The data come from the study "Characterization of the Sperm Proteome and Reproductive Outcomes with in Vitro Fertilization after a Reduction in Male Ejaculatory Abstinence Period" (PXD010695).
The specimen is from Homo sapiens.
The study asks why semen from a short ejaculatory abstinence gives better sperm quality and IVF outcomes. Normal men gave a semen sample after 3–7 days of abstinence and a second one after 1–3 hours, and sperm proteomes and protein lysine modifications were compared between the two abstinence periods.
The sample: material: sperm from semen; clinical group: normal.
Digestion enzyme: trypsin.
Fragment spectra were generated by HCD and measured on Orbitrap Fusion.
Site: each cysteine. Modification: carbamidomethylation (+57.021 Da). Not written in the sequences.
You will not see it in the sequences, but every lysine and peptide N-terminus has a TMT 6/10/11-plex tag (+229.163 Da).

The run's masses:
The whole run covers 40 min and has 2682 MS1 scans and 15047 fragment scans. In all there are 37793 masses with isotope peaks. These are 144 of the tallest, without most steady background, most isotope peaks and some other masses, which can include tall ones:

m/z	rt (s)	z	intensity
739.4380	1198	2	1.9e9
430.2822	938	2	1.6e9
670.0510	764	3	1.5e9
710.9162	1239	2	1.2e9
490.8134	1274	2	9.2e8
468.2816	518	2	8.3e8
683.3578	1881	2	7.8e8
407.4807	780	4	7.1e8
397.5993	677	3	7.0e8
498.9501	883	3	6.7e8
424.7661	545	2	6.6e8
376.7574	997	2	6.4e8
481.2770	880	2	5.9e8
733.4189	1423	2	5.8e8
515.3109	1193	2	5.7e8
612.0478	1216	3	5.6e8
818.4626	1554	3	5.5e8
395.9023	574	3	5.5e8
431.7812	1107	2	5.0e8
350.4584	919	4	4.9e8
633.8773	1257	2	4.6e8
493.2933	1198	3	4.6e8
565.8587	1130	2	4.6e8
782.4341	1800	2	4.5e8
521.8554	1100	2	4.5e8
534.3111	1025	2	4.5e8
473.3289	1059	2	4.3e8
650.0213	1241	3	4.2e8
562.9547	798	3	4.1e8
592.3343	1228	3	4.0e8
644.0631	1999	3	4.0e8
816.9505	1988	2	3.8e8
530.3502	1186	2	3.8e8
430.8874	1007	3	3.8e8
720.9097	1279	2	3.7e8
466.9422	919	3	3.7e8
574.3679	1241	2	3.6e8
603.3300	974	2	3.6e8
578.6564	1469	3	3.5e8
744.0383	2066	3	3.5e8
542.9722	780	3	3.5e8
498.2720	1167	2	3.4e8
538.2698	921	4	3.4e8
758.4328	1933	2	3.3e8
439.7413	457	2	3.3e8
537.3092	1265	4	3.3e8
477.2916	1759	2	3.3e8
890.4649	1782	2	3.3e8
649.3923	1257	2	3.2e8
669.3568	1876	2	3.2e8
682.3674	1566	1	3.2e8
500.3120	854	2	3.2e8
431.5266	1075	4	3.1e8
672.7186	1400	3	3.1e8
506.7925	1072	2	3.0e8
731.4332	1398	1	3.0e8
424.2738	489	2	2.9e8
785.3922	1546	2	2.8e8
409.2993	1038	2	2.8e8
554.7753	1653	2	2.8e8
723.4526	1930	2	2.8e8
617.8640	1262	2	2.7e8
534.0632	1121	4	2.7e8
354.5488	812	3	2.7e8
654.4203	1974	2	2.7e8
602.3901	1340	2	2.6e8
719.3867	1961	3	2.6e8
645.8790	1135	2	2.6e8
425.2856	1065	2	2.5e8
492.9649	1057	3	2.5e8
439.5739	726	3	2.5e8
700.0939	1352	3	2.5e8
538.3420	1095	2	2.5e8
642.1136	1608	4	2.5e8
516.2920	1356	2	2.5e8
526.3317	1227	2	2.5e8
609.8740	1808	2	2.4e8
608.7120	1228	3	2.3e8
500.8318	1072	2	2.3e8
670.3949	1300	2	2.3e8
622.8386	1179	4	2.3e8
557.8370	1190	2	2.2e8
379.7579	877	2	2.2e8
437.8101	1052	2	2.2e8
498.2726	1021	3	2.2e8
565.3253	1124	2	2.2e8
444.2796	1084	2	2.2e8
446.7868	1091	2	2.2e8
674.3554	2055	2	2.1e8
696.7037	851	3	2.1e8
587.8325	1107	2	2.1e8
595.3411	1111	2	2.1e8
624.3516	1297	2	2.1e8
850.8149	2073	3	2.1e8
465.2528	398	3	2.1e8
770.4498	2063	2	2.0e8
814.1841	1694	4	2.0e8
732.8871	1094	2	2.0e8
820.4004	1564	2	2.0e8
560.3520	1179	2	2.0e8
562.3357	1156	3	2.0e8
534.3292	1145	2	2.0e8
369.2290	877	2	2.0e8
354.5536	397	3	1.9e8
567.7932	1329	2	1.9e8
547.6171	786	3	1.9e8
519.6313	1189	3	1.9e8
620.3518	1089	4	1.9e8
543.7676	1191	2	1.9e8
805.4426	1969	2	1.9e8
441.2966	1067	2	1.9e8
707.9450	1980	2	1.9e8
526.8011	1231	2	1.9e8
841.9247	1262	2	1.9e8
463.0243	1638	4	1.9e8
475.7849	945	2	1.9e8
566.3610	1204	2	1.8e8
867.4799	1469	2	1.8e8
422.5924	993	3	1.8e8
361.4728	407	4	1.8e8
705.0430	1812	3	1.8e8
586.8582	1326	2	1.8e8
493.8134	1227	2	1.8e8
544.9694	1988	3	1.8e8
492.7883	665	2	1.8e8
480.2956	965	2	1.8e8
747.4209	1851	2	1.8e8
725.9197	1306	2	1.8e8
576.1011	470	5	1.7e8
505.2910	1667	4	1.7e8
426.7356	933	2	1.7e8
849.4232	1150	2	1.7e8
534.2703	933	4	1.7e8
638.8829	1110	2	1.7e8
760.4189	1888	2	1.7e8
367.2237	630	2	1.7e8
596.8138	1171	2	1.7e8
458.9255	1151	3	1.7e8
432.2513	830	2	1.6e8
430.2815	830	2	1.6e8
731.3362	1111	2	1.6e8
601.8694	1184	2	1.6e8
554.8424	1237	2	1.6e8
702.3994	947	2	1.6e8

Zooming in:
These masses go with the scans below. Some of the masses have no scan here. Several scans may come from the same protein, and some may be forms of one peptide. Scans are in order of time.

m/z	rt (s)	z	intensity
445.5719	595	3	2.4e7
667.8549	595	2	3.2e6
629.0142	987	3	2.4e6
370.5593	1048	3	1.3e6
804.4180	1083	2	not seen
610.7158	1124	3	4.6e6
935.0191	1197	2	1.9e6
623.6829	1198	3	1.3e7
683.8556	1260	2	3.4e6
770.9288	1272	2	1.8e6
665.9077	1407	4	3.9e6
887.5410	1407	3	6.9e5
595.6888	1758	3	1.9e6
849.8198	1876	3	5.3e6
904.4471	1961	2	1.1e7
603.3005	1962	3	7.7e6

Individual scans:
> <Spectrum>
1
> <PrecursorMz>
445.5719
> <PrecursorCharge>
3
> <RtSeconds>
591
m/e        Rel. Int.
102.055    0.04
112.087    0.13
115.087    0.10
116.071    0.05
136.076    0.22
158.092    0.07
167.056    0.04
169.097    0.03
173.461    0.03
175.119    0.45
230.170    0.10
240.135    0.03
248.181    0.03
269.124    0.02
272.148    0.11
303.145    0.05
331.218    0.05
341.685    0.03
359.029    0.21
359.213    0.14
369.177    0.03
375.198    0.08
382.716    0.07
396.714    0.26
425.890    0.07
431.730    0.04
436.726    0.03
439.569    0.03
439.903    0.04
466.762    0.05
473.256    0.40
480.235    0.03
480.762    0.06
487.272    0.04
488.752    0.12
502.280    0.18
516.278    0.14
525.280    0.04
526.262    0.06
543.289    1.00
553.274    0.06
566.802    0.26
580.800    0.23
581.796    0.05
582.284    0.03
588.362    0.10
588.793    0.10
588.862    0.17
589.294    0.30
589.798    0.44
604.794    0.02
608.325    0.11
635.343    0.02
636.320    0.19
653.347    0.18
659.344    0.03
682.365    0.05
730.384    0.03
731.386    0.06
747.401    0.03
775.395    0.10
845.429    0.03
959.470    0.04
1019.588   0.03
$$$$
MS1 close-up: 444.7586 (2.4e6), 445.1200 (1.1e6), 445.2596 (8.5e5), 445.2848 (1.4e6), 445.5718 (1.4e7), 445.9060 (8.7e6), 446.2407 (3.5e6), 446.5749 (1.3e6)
Fragment matches: y1 = 175.119; y3 = 375.198; y5 = 543.289; y5^2+ = 272.148; y7^2+ = 431.730; y8^2+ = 488.752; b1 = 359.213; b2 = 473.256; b3 = 636.320; b4^2+ = 396.714; b6^2+ = 480.762; b7^2+ = 516.278; b8^2+ = 580.800; y1-NH3 = 158.092; y5-H2O = 525.280; y5-NH3 = 526.262; y6-NH3 = 682.365; y6-NH3^2+ = 341.685; y7-NH3 = 845.429; y8-NH3 = 959.470; y8-NH3^2+ = 480.235; b4-NH3 = 775.395; b5-NH3^2+ = 436.726; a1 = 331.218; a3 = 608.325; parent-H2O^3+ = 439.569; PA internal = 169.097; PAA internal = 240.135; PAAE internal = 369.177; immonium E = 102.055; immonium R-NH3 = 112.087; immonium Y = 136.076; intact tag = 230.170; parent-H2O^3+ isotope = 439.903
Best candidate: ENYRPAAER (confidence 0.99)

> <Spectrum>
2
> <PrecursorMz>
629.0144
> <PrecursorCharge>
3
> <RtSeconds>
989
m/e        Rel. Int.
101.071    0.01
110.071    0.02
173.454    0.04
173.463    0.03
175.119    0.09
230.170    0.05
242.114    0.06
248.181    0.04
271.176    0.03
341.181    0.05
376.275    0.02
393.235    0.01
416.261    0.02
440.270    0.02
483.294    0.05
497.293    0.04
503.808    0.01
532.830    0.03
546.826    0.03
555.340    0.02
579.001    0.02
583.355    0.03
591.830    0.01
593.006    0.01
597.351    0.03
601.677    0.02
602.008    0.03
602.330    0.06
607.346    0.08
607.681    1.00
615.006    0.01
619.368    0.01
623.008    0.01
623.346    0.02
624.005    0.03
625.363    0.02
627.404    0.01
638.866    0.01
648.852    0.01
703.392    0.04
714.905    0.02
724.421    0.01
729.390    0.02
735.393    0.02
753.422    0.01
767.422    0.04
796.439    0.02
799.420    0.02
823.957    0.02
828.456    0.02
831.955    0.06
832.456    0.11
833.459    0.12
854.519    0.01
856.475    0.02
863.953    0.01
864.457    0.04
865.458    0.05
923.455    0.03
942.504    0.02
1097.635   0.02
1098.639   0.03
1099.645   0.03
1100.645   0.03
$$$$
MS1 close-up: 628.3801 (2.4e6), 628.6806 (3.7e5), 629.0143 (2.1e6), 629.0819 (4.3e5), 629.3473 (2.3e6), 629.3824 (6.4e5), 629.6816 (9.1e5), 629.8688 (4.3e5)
Fragment matches: y1 = 175.119; y3 = 416.261; b1 = 393.235; b3^2+ = 440.270; b4^2+ = 497.293; b5^2+ = 546.826; b6^2+ = 597.351; b8^2+ = 735.393; b9^2+ = 799.420; y2-NH3 = 271.176; y6-CH4SO = 729.390; y7-CH4SO = 828.456; y8-CH4SO = 942.504; parent-CH4SO^3+ = 607.681; parent-H2O^3+ = 623.008; immonium Q = 101.071; intact tag = 230.170; parent-H2O^3+ isotope = 623.346
Best candidate: YKENVTM(ox)EQLR (confidence 0.90)

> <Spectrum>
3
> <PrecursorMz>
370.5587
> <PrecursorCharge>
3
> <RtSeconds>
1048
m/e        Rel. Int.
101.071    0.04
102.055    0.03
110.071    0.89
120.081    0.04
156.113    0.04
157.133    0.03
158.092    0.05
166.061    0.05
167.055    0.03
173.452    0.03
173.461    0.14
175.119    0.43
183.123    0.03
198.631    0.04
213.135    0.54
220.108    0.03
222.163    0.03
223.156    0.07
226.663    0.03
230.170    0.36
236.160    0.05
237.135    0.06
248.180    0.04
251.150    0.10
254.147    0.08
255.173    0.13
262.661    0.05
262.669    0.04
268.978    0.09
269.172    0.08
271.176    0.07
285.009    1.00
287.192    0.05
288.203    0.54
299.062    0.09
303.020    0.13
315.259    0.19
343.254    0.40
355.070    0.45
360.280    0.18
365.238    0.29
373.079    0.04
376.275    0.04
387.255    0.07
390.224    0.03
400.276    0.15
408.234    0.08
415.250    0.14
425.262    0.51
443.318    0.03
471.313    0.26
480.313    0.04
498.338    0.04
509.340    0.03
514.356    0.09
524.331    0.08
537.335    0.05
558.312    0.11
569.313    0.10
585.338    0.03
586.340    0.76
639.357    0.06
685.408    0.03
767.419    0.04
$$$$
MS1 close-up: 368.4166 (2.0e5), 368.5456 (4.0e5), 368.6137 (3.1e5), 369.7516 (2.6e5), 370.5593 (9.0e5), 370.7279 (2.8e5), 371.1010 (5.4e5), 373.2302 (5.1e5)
Fragment matches: y1 = 175.119; y2 = 288.203; y3 = 425.262; y3^2+ = 213.135; y4 = 524.331; y4^2+ = 262.669; y5 = 639.357; y6 = 767.419; b1 = 343.254; b2 = 471.313; b3 = 586.340; b4 = 685.408; y1-NH3 = 158.092; y2-NH3 = 271.176; y3-NH3 = 408.234; b3-NH3 = 569.313; a1 = 315.259; a2 = 443.318; HL-CO internal = 223.156; VH internal = 237.135; HL internal = 251.150; immonium Q = 101.071; immonium H = 110.071; intact tag = 230.170
Best candidate: IQDVHLR (confidence 0.99)

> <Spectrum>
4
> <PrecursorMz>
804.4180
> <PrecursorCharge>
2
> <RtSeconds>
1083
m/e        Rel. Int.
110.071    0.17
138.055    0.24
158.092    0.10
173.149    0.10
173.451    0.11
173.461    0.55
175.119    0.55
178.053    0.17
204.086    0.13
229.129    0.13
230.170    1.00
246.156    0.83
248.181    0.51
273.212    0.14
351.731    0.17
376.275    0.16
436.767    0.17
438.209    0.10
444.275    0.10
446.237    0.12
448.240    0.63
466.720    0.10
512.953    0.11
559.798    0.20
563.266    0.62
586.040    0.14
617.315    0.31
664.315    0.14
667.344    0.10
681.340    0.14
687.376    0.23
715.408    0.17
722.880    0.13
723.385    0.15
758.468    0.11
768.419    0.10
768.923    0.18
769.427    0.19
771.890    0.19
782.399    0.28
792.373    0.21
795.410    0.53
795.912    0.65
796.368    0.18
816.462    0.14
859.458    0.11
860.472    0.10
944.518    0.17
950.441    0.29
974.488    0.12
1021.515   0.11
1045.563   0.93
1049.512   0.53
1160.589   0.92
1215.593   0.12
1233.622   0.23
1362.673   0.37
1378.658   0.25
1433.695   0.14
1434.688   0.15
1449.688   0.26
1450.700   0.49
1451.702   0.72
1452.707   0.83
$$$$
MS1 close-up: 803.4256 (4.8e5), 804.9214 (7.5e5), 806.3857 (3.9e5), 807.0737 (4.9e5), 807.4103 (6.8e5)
Fragment matches: y1 = 175.119; y2 = 246.156; y4 = 446.237; y7 = 715.408; y8 = 816.462; y9 = 944.518; y10 = 1045.563; y11 = 1160.589; b1 = 448.240; b2 = 563.266; b3 = 664.315; b4 = 792.373; b6 = 950.441; b7 = 1049.512; b9 = 1233.622; b10 = 1362.673; y1-NH3 = 158.092; y2-NH3 = 229.129; a7 = 1021.515; parent-H2O^2+ = 795.410; intact tag = 230.170; parent-H2O^2+ isotope = 795.912
Best candidate: W(diox)DTQTGVIAEAR (confidence 0.90)

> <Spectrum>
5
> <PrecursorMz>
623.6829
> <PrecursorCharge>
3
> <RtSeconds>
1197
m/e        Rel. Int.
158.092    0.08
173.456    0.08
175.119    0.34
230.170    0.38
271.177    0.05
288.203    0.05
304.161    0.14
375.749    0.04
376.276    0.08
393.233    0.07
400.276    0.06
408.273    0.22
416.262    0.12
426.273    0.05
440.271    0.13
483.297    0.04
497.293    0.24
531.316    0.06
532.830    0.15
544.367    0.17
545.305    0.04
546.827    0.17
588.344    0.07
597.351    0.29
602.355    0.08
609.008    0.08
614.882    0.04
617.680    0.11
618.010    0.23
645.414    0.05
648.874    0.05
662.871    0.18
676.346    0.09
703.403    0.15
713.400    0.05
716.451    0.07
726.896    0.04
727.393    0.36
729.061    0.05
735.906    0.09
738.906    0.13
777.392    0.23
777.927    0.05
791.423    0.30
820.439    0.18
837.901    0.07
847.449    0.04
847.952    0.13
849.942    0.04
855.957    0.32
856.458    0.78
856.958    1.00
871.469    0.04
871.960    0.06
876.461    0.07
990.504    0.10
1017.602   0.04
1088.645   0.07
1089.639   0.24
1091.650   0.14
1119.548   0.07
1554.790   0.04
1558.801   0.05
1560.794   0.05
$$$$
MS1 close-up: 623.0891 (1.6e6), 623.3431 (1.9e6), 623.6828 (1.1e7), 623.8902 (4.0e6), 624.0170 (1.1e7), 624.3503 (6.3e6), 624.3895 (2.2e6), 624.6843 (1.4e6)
Compared with scan 2, this peptide measures about 15.99 Da lighter. Recurring here: that scan's b1, b3^2+, b4^2+, b5^2+, b6^2+, y1 and y3. Shifted by that mass, divided by the ion's charge: that scan's b8^2+ to 727.393, b9^2+ to 791.423.
Fragment matches: y1 = 175.119; y2 = 288.203; y3 = 416.262; y4 = 545.305; y5 = 676.346; y6 = 777.392; y7 = 876.461; y8 = 990.504; y9 = 1119.548; y10^2+ = 738.906; b1 = 393.233; b2^2+ = 375.749; b3^2+ = 440.271; b4^2+ = 497.293; b5^2+ = 546.827; b6^2+ = 597.351; b7^2+ = 662.871; b8^2+ = 727.393; b9^2+ = 791.423; y1-NH3 = 158.092; y2-NH3 = 271.177; b6-H2O^2+ = 588.344; parent-H2O^3+ = 617.680; parent-NH3^3+ = 618.010; intact tag = 230.170
Best candidate: YKENVTMEQLR (confidence 0.99)

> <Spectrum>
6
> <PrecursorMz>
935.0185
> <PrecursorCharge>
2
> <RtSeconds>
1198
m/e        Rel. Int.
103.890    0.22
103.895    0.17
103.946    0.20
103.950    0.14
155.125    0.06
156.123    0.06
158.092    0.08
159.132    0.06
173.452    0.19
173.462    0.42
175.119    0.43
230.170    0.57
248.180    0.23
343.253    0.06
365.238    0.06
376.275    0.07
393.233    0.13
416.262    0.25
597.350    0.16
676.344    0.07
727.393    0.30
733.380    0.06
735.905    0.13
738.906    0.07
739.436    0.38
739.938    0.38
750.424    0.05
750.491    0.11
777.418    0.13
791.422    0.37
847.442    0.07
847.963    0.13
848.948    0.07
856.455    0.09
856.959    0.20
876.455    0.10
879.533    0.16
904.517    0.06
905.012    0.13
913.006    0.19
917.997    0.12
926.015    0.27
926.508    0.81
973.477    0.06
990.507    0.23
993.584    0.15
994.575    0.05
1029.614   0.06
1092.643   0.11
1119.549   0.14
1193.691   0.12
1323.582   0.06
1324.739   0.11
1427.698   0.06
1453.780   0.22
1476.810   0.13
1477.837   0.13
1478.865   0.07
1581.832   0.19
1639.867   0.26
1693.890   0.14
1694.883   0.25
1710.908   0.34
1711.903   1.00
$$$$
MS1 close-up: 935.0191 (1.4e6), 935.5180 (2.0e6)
Same neutral mass as scan 5, in a different charge state and at about the same time. Shared peaks include that scan's b9^2+, y1, y3, y5, y7, y8, y9 and y10^2+.
Fragment matches: y1 = 175.119; y3 = 416.262; y5 = 676.344; y7 = 876.455; y8 = 990.507; y9 = 1119.549; y10 = 1476.810; y10^2+ = 738.906; b1 = 393.233; b2 = 750.491; b3 = 879.533; b4 = 993.584; b5 = 1092.643; b6 = 1193.691; b6^2+ = 597.350; b7 = 1324.739; b8 = 1453.780; b8^2+ = 727.393; b9 = 1581.832; b9^2+ = 791.422; b10^2+ = 847.963; y1-NH3 = 158.092; y8-NH3 = 973.477; a1 = 365.238; parent-H2O^2+ = 926.015; parent-NH3^2+ = 926.508; intact tag = 230.170
Best candidate: YKENVTMEQLR (confidence 0.99)

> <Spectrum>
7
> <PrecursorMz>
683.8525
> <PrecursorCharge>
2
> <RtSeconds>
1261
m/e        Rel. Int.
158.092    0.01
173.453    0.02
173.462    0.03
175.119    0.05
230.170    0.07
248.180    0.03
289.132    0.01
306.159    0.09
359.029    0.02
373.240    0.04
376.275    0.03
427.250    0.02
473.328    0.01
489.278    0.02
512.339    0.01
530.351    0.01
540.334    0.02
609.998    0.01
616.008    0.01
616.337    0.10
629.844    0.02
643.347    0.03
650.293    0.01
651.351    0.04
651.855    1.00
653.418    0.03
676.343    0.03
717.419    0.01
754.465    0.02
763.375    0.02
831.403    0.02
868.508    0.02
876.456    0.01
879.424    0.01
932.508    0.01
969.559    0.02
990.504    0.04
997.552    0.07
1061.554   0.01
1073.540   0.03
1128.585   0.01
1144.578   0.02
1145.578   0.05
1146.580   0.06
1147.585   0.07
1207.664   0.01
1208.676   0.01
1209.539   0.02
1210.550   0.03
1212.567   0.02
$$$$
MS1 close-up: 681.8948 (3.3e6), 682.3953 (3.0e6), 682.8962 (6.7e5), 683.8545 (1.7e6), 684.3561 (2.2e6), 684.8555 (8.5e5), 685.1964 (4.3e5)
Fragment matches: y1 = 175.119; y2 = 306.159; y5 = 650.293; y6 = 763.375; y7 = 876.456; y8 = 990.504; b4 = 717.419; b6 = 932.508; b7 = 1061.554; y1-NH3 = 158.092; y2-NH3 = 289.132; b2-CH4SO = 427.250; b3-CH4SO = 540.334; b4-CH4SO = 653.418; b5-CH4SO = 754.465; b6-CH4SO = 868.508; b7-CH4SO = 997.552; b8-CH4SO = 1128.585; parent-CH4SO^2+ = 651.855; intact tag = 230.170
Best candidate: M(ox)NILTNEMR (confidence 0.90)

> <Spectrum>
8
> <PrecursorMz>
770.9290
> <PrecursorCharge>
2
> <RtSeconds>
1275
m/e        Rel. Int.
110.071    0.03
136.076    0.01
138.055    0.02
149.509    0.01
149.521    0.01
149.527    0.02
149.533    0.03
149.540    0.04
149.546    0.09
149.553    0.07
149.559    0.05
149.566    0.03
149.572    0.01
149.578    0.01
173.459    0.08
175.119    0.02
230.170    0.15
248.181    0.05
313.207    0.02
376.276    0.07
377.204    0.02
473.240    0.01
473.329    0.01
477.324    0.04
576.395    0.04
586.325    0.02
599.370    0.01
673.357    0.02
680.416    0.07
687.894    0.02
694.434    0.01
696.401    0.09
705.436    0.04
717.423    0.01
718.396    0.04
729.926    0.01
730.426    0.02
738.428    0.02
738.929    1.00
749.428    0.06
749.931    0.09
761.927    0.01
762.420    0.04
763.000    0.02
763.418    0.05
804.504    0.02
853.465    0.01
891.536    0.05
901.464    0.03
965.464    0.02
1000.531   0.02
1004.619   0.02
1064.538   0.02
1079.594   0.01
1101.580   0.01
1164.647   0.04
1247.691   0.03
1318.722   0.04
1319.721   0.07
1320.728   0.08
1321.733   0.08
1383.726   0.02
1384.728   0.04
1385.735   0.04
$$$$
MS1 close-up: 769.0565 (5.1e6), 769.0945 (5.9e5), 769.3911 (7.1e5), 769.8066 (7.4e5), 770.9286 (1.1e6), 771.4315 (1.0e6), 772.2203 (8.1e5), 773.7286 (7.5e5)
Fragment matches: y1 = 376.276; y2 = 477.324; y3 = 576.395; y4 = 705.436; y5 = 804.504; y6 = 891.536; y7 = 1004.619; y8 = 1164.647; b1 = 377.204; b6 = 965.464; b7 = 1064.538; b2-CH4SO = 473.240; b3-CH4SO = 586.325; b4-CH4SO = 673.357; b6-CH4SO = 901.464; b7-CH4SO = 1000.531; b8-CH4SO = 1101.580; parent-CH4SO^2+ = 738.929; parent-H2O^2+ = 761.927; parent-NH3^2+ = 762.420; intact tag = 230.170
Best candidate: M(ox)CLSVEVTK (confidence 0.90)

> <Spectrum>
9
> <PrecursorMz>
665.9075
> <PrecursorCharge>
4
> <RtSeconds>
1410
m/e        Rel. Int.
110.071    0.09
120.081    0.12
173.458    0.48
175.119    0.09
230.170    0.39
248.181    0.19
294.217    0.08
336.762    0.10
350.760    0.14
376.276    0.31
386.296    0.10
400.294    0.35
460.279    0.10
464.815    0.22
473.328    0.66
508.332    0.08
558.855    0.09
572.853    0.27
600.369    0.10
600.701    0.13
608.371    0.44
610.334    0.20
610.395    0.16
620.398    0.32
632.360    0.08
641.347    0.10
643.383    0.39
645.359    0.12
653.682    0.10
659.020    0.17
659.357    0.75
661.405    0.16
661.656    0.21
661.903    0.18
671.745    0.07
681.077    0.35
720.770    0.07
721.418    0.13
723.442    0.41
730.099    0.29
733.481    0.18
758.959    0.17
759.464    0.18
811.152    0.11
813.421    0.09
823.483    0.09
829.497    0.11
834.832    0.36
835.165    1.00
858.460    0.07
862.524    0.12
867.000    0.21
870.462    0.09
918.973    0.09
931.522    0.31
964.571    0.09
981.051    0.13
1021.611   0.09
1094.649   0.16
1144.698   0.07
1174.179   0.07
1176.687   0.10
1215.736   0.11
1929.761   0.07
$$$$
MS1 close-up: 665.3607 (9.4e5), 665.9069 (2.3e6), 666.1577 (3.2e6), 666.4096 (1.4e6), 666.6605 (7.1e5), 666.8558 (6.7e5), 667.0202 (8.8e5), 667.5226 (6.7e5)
Fragment matches: y1 = 376.276; y2 = 473.328; y3 = 620.398; y4 = 733.481; y5 = 862.524; y6^2+ = 610.395; y8^2+ = 723.442; y9^2+ = 758.959; y10^2+ = 823.483; y11^2+ = 867.000; y12^2+ = 931.522; y13^2+ = 981.051; b1^2+ = 294.217; b2^2+ = 350.760; b3^2+ = 400.294; b4^2+ = 464.815; b5^2+ = 508.332; b6 = 1144.698; b6^2+ = 572.853; b7 = 1215.736; b7^2+ = 608.371; b9^2+ = 721.418; b10^3+ = 600.369; b11^2+ = 964.571; b11^3+ = 643.383; b12^3+ = 681.077; b13^2+ = 1094.649; b13^3+ = 730.099; parent-H2O^4+ = 661.405; parent-NH3^4+ = 661.656; immonium F = 120.081; intact tag = 230.170; b10^3+ isotope = 600.701; parent-NH3^4+ isotope = 661.903; y9^2+ isotope = 759.464
Best candidate: KLVESEAPEKEIFPK (confidence 0.99)

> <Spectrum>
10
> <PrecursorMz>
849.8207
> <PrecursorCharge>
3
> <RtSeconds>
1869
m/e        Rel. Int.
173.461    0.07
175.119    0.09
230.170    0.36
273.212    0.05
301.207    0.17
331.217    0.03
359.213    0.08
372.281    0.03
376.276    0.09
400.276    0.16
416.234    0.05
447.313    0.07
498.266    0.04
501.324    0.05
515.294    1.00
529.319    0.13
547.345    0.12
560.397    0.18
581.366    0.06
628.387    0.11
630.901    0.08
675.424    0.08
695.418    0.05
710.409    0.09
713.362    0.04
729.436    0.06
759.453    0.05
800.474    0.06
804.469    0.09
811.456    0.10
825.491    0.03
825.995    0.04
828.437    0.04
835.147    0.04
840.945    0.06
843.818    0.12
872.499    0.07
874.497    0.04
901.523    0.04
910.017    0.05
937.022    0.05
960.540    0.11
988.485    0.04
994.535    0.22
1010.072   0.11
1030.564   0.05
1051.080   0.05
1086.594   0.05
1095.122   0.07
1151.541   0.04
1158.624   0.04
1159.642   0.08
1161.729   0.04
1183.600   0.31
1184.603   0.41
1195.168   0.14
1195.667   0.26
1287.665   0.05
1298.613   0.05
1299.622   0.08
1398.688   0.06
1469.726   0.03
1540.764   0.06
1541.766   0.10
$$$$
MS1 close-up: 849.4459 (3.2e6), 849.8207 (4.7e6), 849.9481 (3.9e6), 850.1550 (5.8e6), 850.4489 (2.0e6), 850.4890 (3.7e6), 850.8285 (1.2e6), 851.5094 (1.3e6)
Fragment matches: y1 = 376.276; y2 = 447.313; y3 = 560.397; y4 = 675.424; y5 = 804.469; y6 = 1161.729; y6^2+ = 581.366; y7^2+ = 630.901; y8^2+ = 695.418; y9^2+ = 759.453; y11^2+ = 874.497; y12^2+ = 910.017; y13^2+ = 960.540; y14^2+ = 1010.072; y16^2+ = 1095.122; b1 = 359.213; b2 = 416.234; b3 = 529.319; b4 = 628.387; b5 = 729.436; b6 = 800.474; b7 = 901.523; b8 = 1030.564; b9 = 1158.624; b10 = 1287.665; b12^2+ = 872.499; b13^2+ = 937.022; b14^2+ = 994.535; b15^2+ = 1051.080; b16^2+ = 1086.594; a1 = 331.217; a3 = 501.324; parent-H2O^3+ = 843.818; intact tag = 230.170
Best candidate: EGIVTATEQEVKEDIAK (confidence 0.99)

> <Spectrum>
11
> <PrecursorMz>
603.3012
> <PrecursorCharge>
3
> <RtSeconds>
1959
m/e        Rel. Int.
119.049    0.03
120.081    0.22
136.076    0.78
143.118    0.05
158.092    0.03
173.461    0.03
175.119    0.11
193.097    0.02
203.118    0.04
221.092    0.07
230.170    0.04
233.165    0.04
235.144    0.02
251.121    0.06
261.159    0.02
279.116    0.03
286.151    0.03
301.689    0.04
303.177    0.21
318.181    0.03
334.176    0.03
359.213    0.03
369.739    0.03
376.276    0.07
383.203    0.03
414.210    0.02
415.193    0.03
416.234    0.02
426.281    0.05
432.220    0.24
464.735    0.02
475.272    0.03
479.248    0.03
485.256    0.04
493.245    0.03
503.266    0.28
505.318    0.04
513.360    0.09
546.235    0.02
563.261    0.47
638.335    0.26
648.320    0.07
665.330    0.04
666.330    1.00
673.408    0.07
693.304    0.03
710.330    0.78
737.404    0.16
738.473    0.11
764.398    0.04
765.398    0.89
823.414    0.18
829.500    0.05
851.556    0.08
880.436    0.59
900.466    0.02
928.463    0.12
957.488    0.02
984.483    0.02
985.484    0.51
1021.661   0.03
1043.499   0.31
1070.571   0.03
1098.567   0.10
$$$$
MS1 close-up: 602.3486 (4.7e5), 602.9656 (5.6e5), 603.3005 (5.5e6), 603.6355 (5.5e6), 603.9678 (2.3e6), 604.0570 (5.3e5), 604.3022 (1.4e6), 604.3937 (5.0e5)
Fragment matches: y1 = 175.119; y3 = 303.177; y4 = 432.220; y5 = 563.261; y6 = 710.330; y7 = 823.414; y8 = 880.436; y9 = 1043.499; b1 = 359.213; b2 = 416.234; b3 = 503.266; b4 = 666.330; b5 = 765.398; b6 = 928.463; b7 = 985.484; b8 = 1098.567; y1-NH3 = 158.092; y3-NH3 = 286.151; y4-H2O = 414.210; y4-NH3 = 415.193; y5-NH3 = 546.235; y6-NH3 = 693.304; b3-H2O = 485.256; b4-H2O = 648.320; a3 = 475.272; a4 = 638.335; a5 = 737.404; a6 = 900.466; a7 = 957.488; a8 = 1070.571; YG-CO internal = 193.097; YG internal = 221.092; LF-CO internal = 233.165; FM-CO internal = 251.121; LF internal = 261.159; FM internal = 279.116; GLF internal = 318.181; YGL internal = 334.176; immonium F = 120.081; immonium Y = 136.076; intact tag = 230.170
Best candidate: EGSYVYGLFMEGAR (confidence 0.99)

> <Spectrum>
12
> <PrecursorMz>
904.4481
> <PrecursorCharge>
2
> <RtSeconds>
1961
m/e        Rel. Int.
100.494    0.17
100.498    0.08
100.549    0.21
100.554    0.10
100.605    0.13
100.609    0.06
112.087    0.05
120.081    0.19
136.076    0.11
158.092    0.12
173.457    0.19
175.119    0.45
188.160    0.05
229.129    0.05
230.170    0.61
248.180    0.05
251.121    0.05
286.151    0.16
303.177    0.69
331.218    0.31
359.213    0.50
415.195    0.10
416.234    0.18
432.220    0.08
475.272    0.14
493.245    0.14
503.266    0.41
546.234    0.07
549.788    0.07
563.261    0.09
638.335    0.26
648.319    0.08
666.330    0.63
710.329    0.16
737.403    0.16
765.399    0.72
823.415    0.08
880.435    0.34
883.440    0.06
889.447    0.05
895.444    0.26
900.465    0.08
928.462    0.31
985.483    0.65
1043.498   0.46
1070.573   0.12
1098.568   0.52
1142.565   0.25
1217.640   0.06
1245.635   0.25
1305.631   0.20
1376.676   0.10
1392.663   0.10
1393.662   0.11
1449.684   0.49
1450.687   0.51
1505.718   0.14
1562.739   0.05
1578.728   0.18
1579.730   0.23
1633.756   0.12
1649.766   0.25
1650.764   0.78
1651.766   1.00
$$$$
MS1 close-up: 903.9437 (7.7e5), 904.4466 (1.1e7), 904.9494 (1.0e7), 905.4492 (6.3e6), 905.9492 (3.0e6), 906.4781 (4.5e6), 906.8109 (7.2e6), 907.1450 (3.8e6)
Same neutral mass as scan 11, in a different charge state and at about the same time. Recurring here: scan 11's y1, y3, y4, y5, y6, y7, y8 and y9.
Fragment matches: y1 = 175.119; y3 = 303.177; y4 = 432.220; y5 = 563.261; y6 = 710.329; y7 = 823.415; y8 = 880.435; y9 = 1043.498; y10 = 1142.565; y11 = 1305.631; y12 = 1392.663; y13 = 1449.684; b1 = 359.213; b2 = 416.234; b3 = 503.266; b4 = 666.330; b5 = 765.399; b6 = 928.462; b7 = 985.483; b8 = 1098.568; b9 = 1245.635; b10 = 1376.676; b11 = 1505.718; b12 = 1562.739; y1-NH3 = 158.092; y2-NH3 = 229.129; y3-NH3 = 286.151; y4-NH3 = 415.195; y5-NH3 = 546.234; b4-H2O = 648.319; a1 = 331.218; a3 = 475.272; a4 = 638.335; a5 = 737.403; a6 = 900.465; a8 = 1070.573; a9 = 1217.640; parent-H2O^2+ = 895.444; immonium R-NH3 = 112.087; immonium F = 120.081; immonium Y = 136.076; intact tag = 230.170; y12 isotope = 1393.662; y13 isotope = 1450.687
Best candidate: EGSYVYGLFMEGAR (confidence 0.99)

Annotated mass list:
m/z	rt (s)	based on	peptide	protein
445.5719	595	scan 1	ENYRPAAER	DNAH17
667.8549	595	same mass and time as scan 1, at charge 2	ENYRPAAER	DNAH17
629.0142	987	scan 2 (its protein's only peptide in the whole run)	YKENVTM(ox)EQLR	DYDC1 (rests on one peptide)
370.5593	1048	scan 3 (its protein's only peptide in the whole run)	IQDVHLR	VPS13D (rests on one peptide)
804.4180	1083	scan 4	W(diox)DTQTGVIAEAR	DNAH17
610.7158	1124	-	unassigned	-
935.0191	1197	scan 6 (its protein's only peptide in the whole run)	YKENVTMEQLR	DYDC1 (rests on one peptide)
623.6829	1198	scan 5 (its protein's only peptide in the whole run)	YKENVTMEQLR	DYDC1 (rests on one peptide)
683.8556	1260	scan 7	M(ox)NILTNEMR	DNAH17
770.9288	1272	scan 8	M(ox)CLSVEVTK	DNAH17
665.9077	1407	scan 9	KLVESEAPEKEIFPK	DNAH17
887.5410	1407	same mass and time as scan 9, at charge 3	KLVESEAPEKEIFPK	DNAH17
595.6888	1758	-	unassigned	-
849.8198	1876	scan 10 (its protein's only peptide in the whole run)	EGIVTATEQEVKEDIAK	TRAP1 (rests on one peptide)
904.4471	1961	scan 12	EGSYVYGLFMEGAR	DNAH17
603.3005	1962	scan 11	EGSYVYGLFMEGAR	DNAH17

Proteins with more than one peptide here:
- Scans 1, 4, 7, 8, 9, 11 and 12: 6 peptides of Dynein axonemal heavy chain 17 (DNAH17, Q9UFH2). These scans cover residues 3649-3657, 3802-3816, 4238-4246, 4350-4358 and 4370-4395 of its 4462 residues.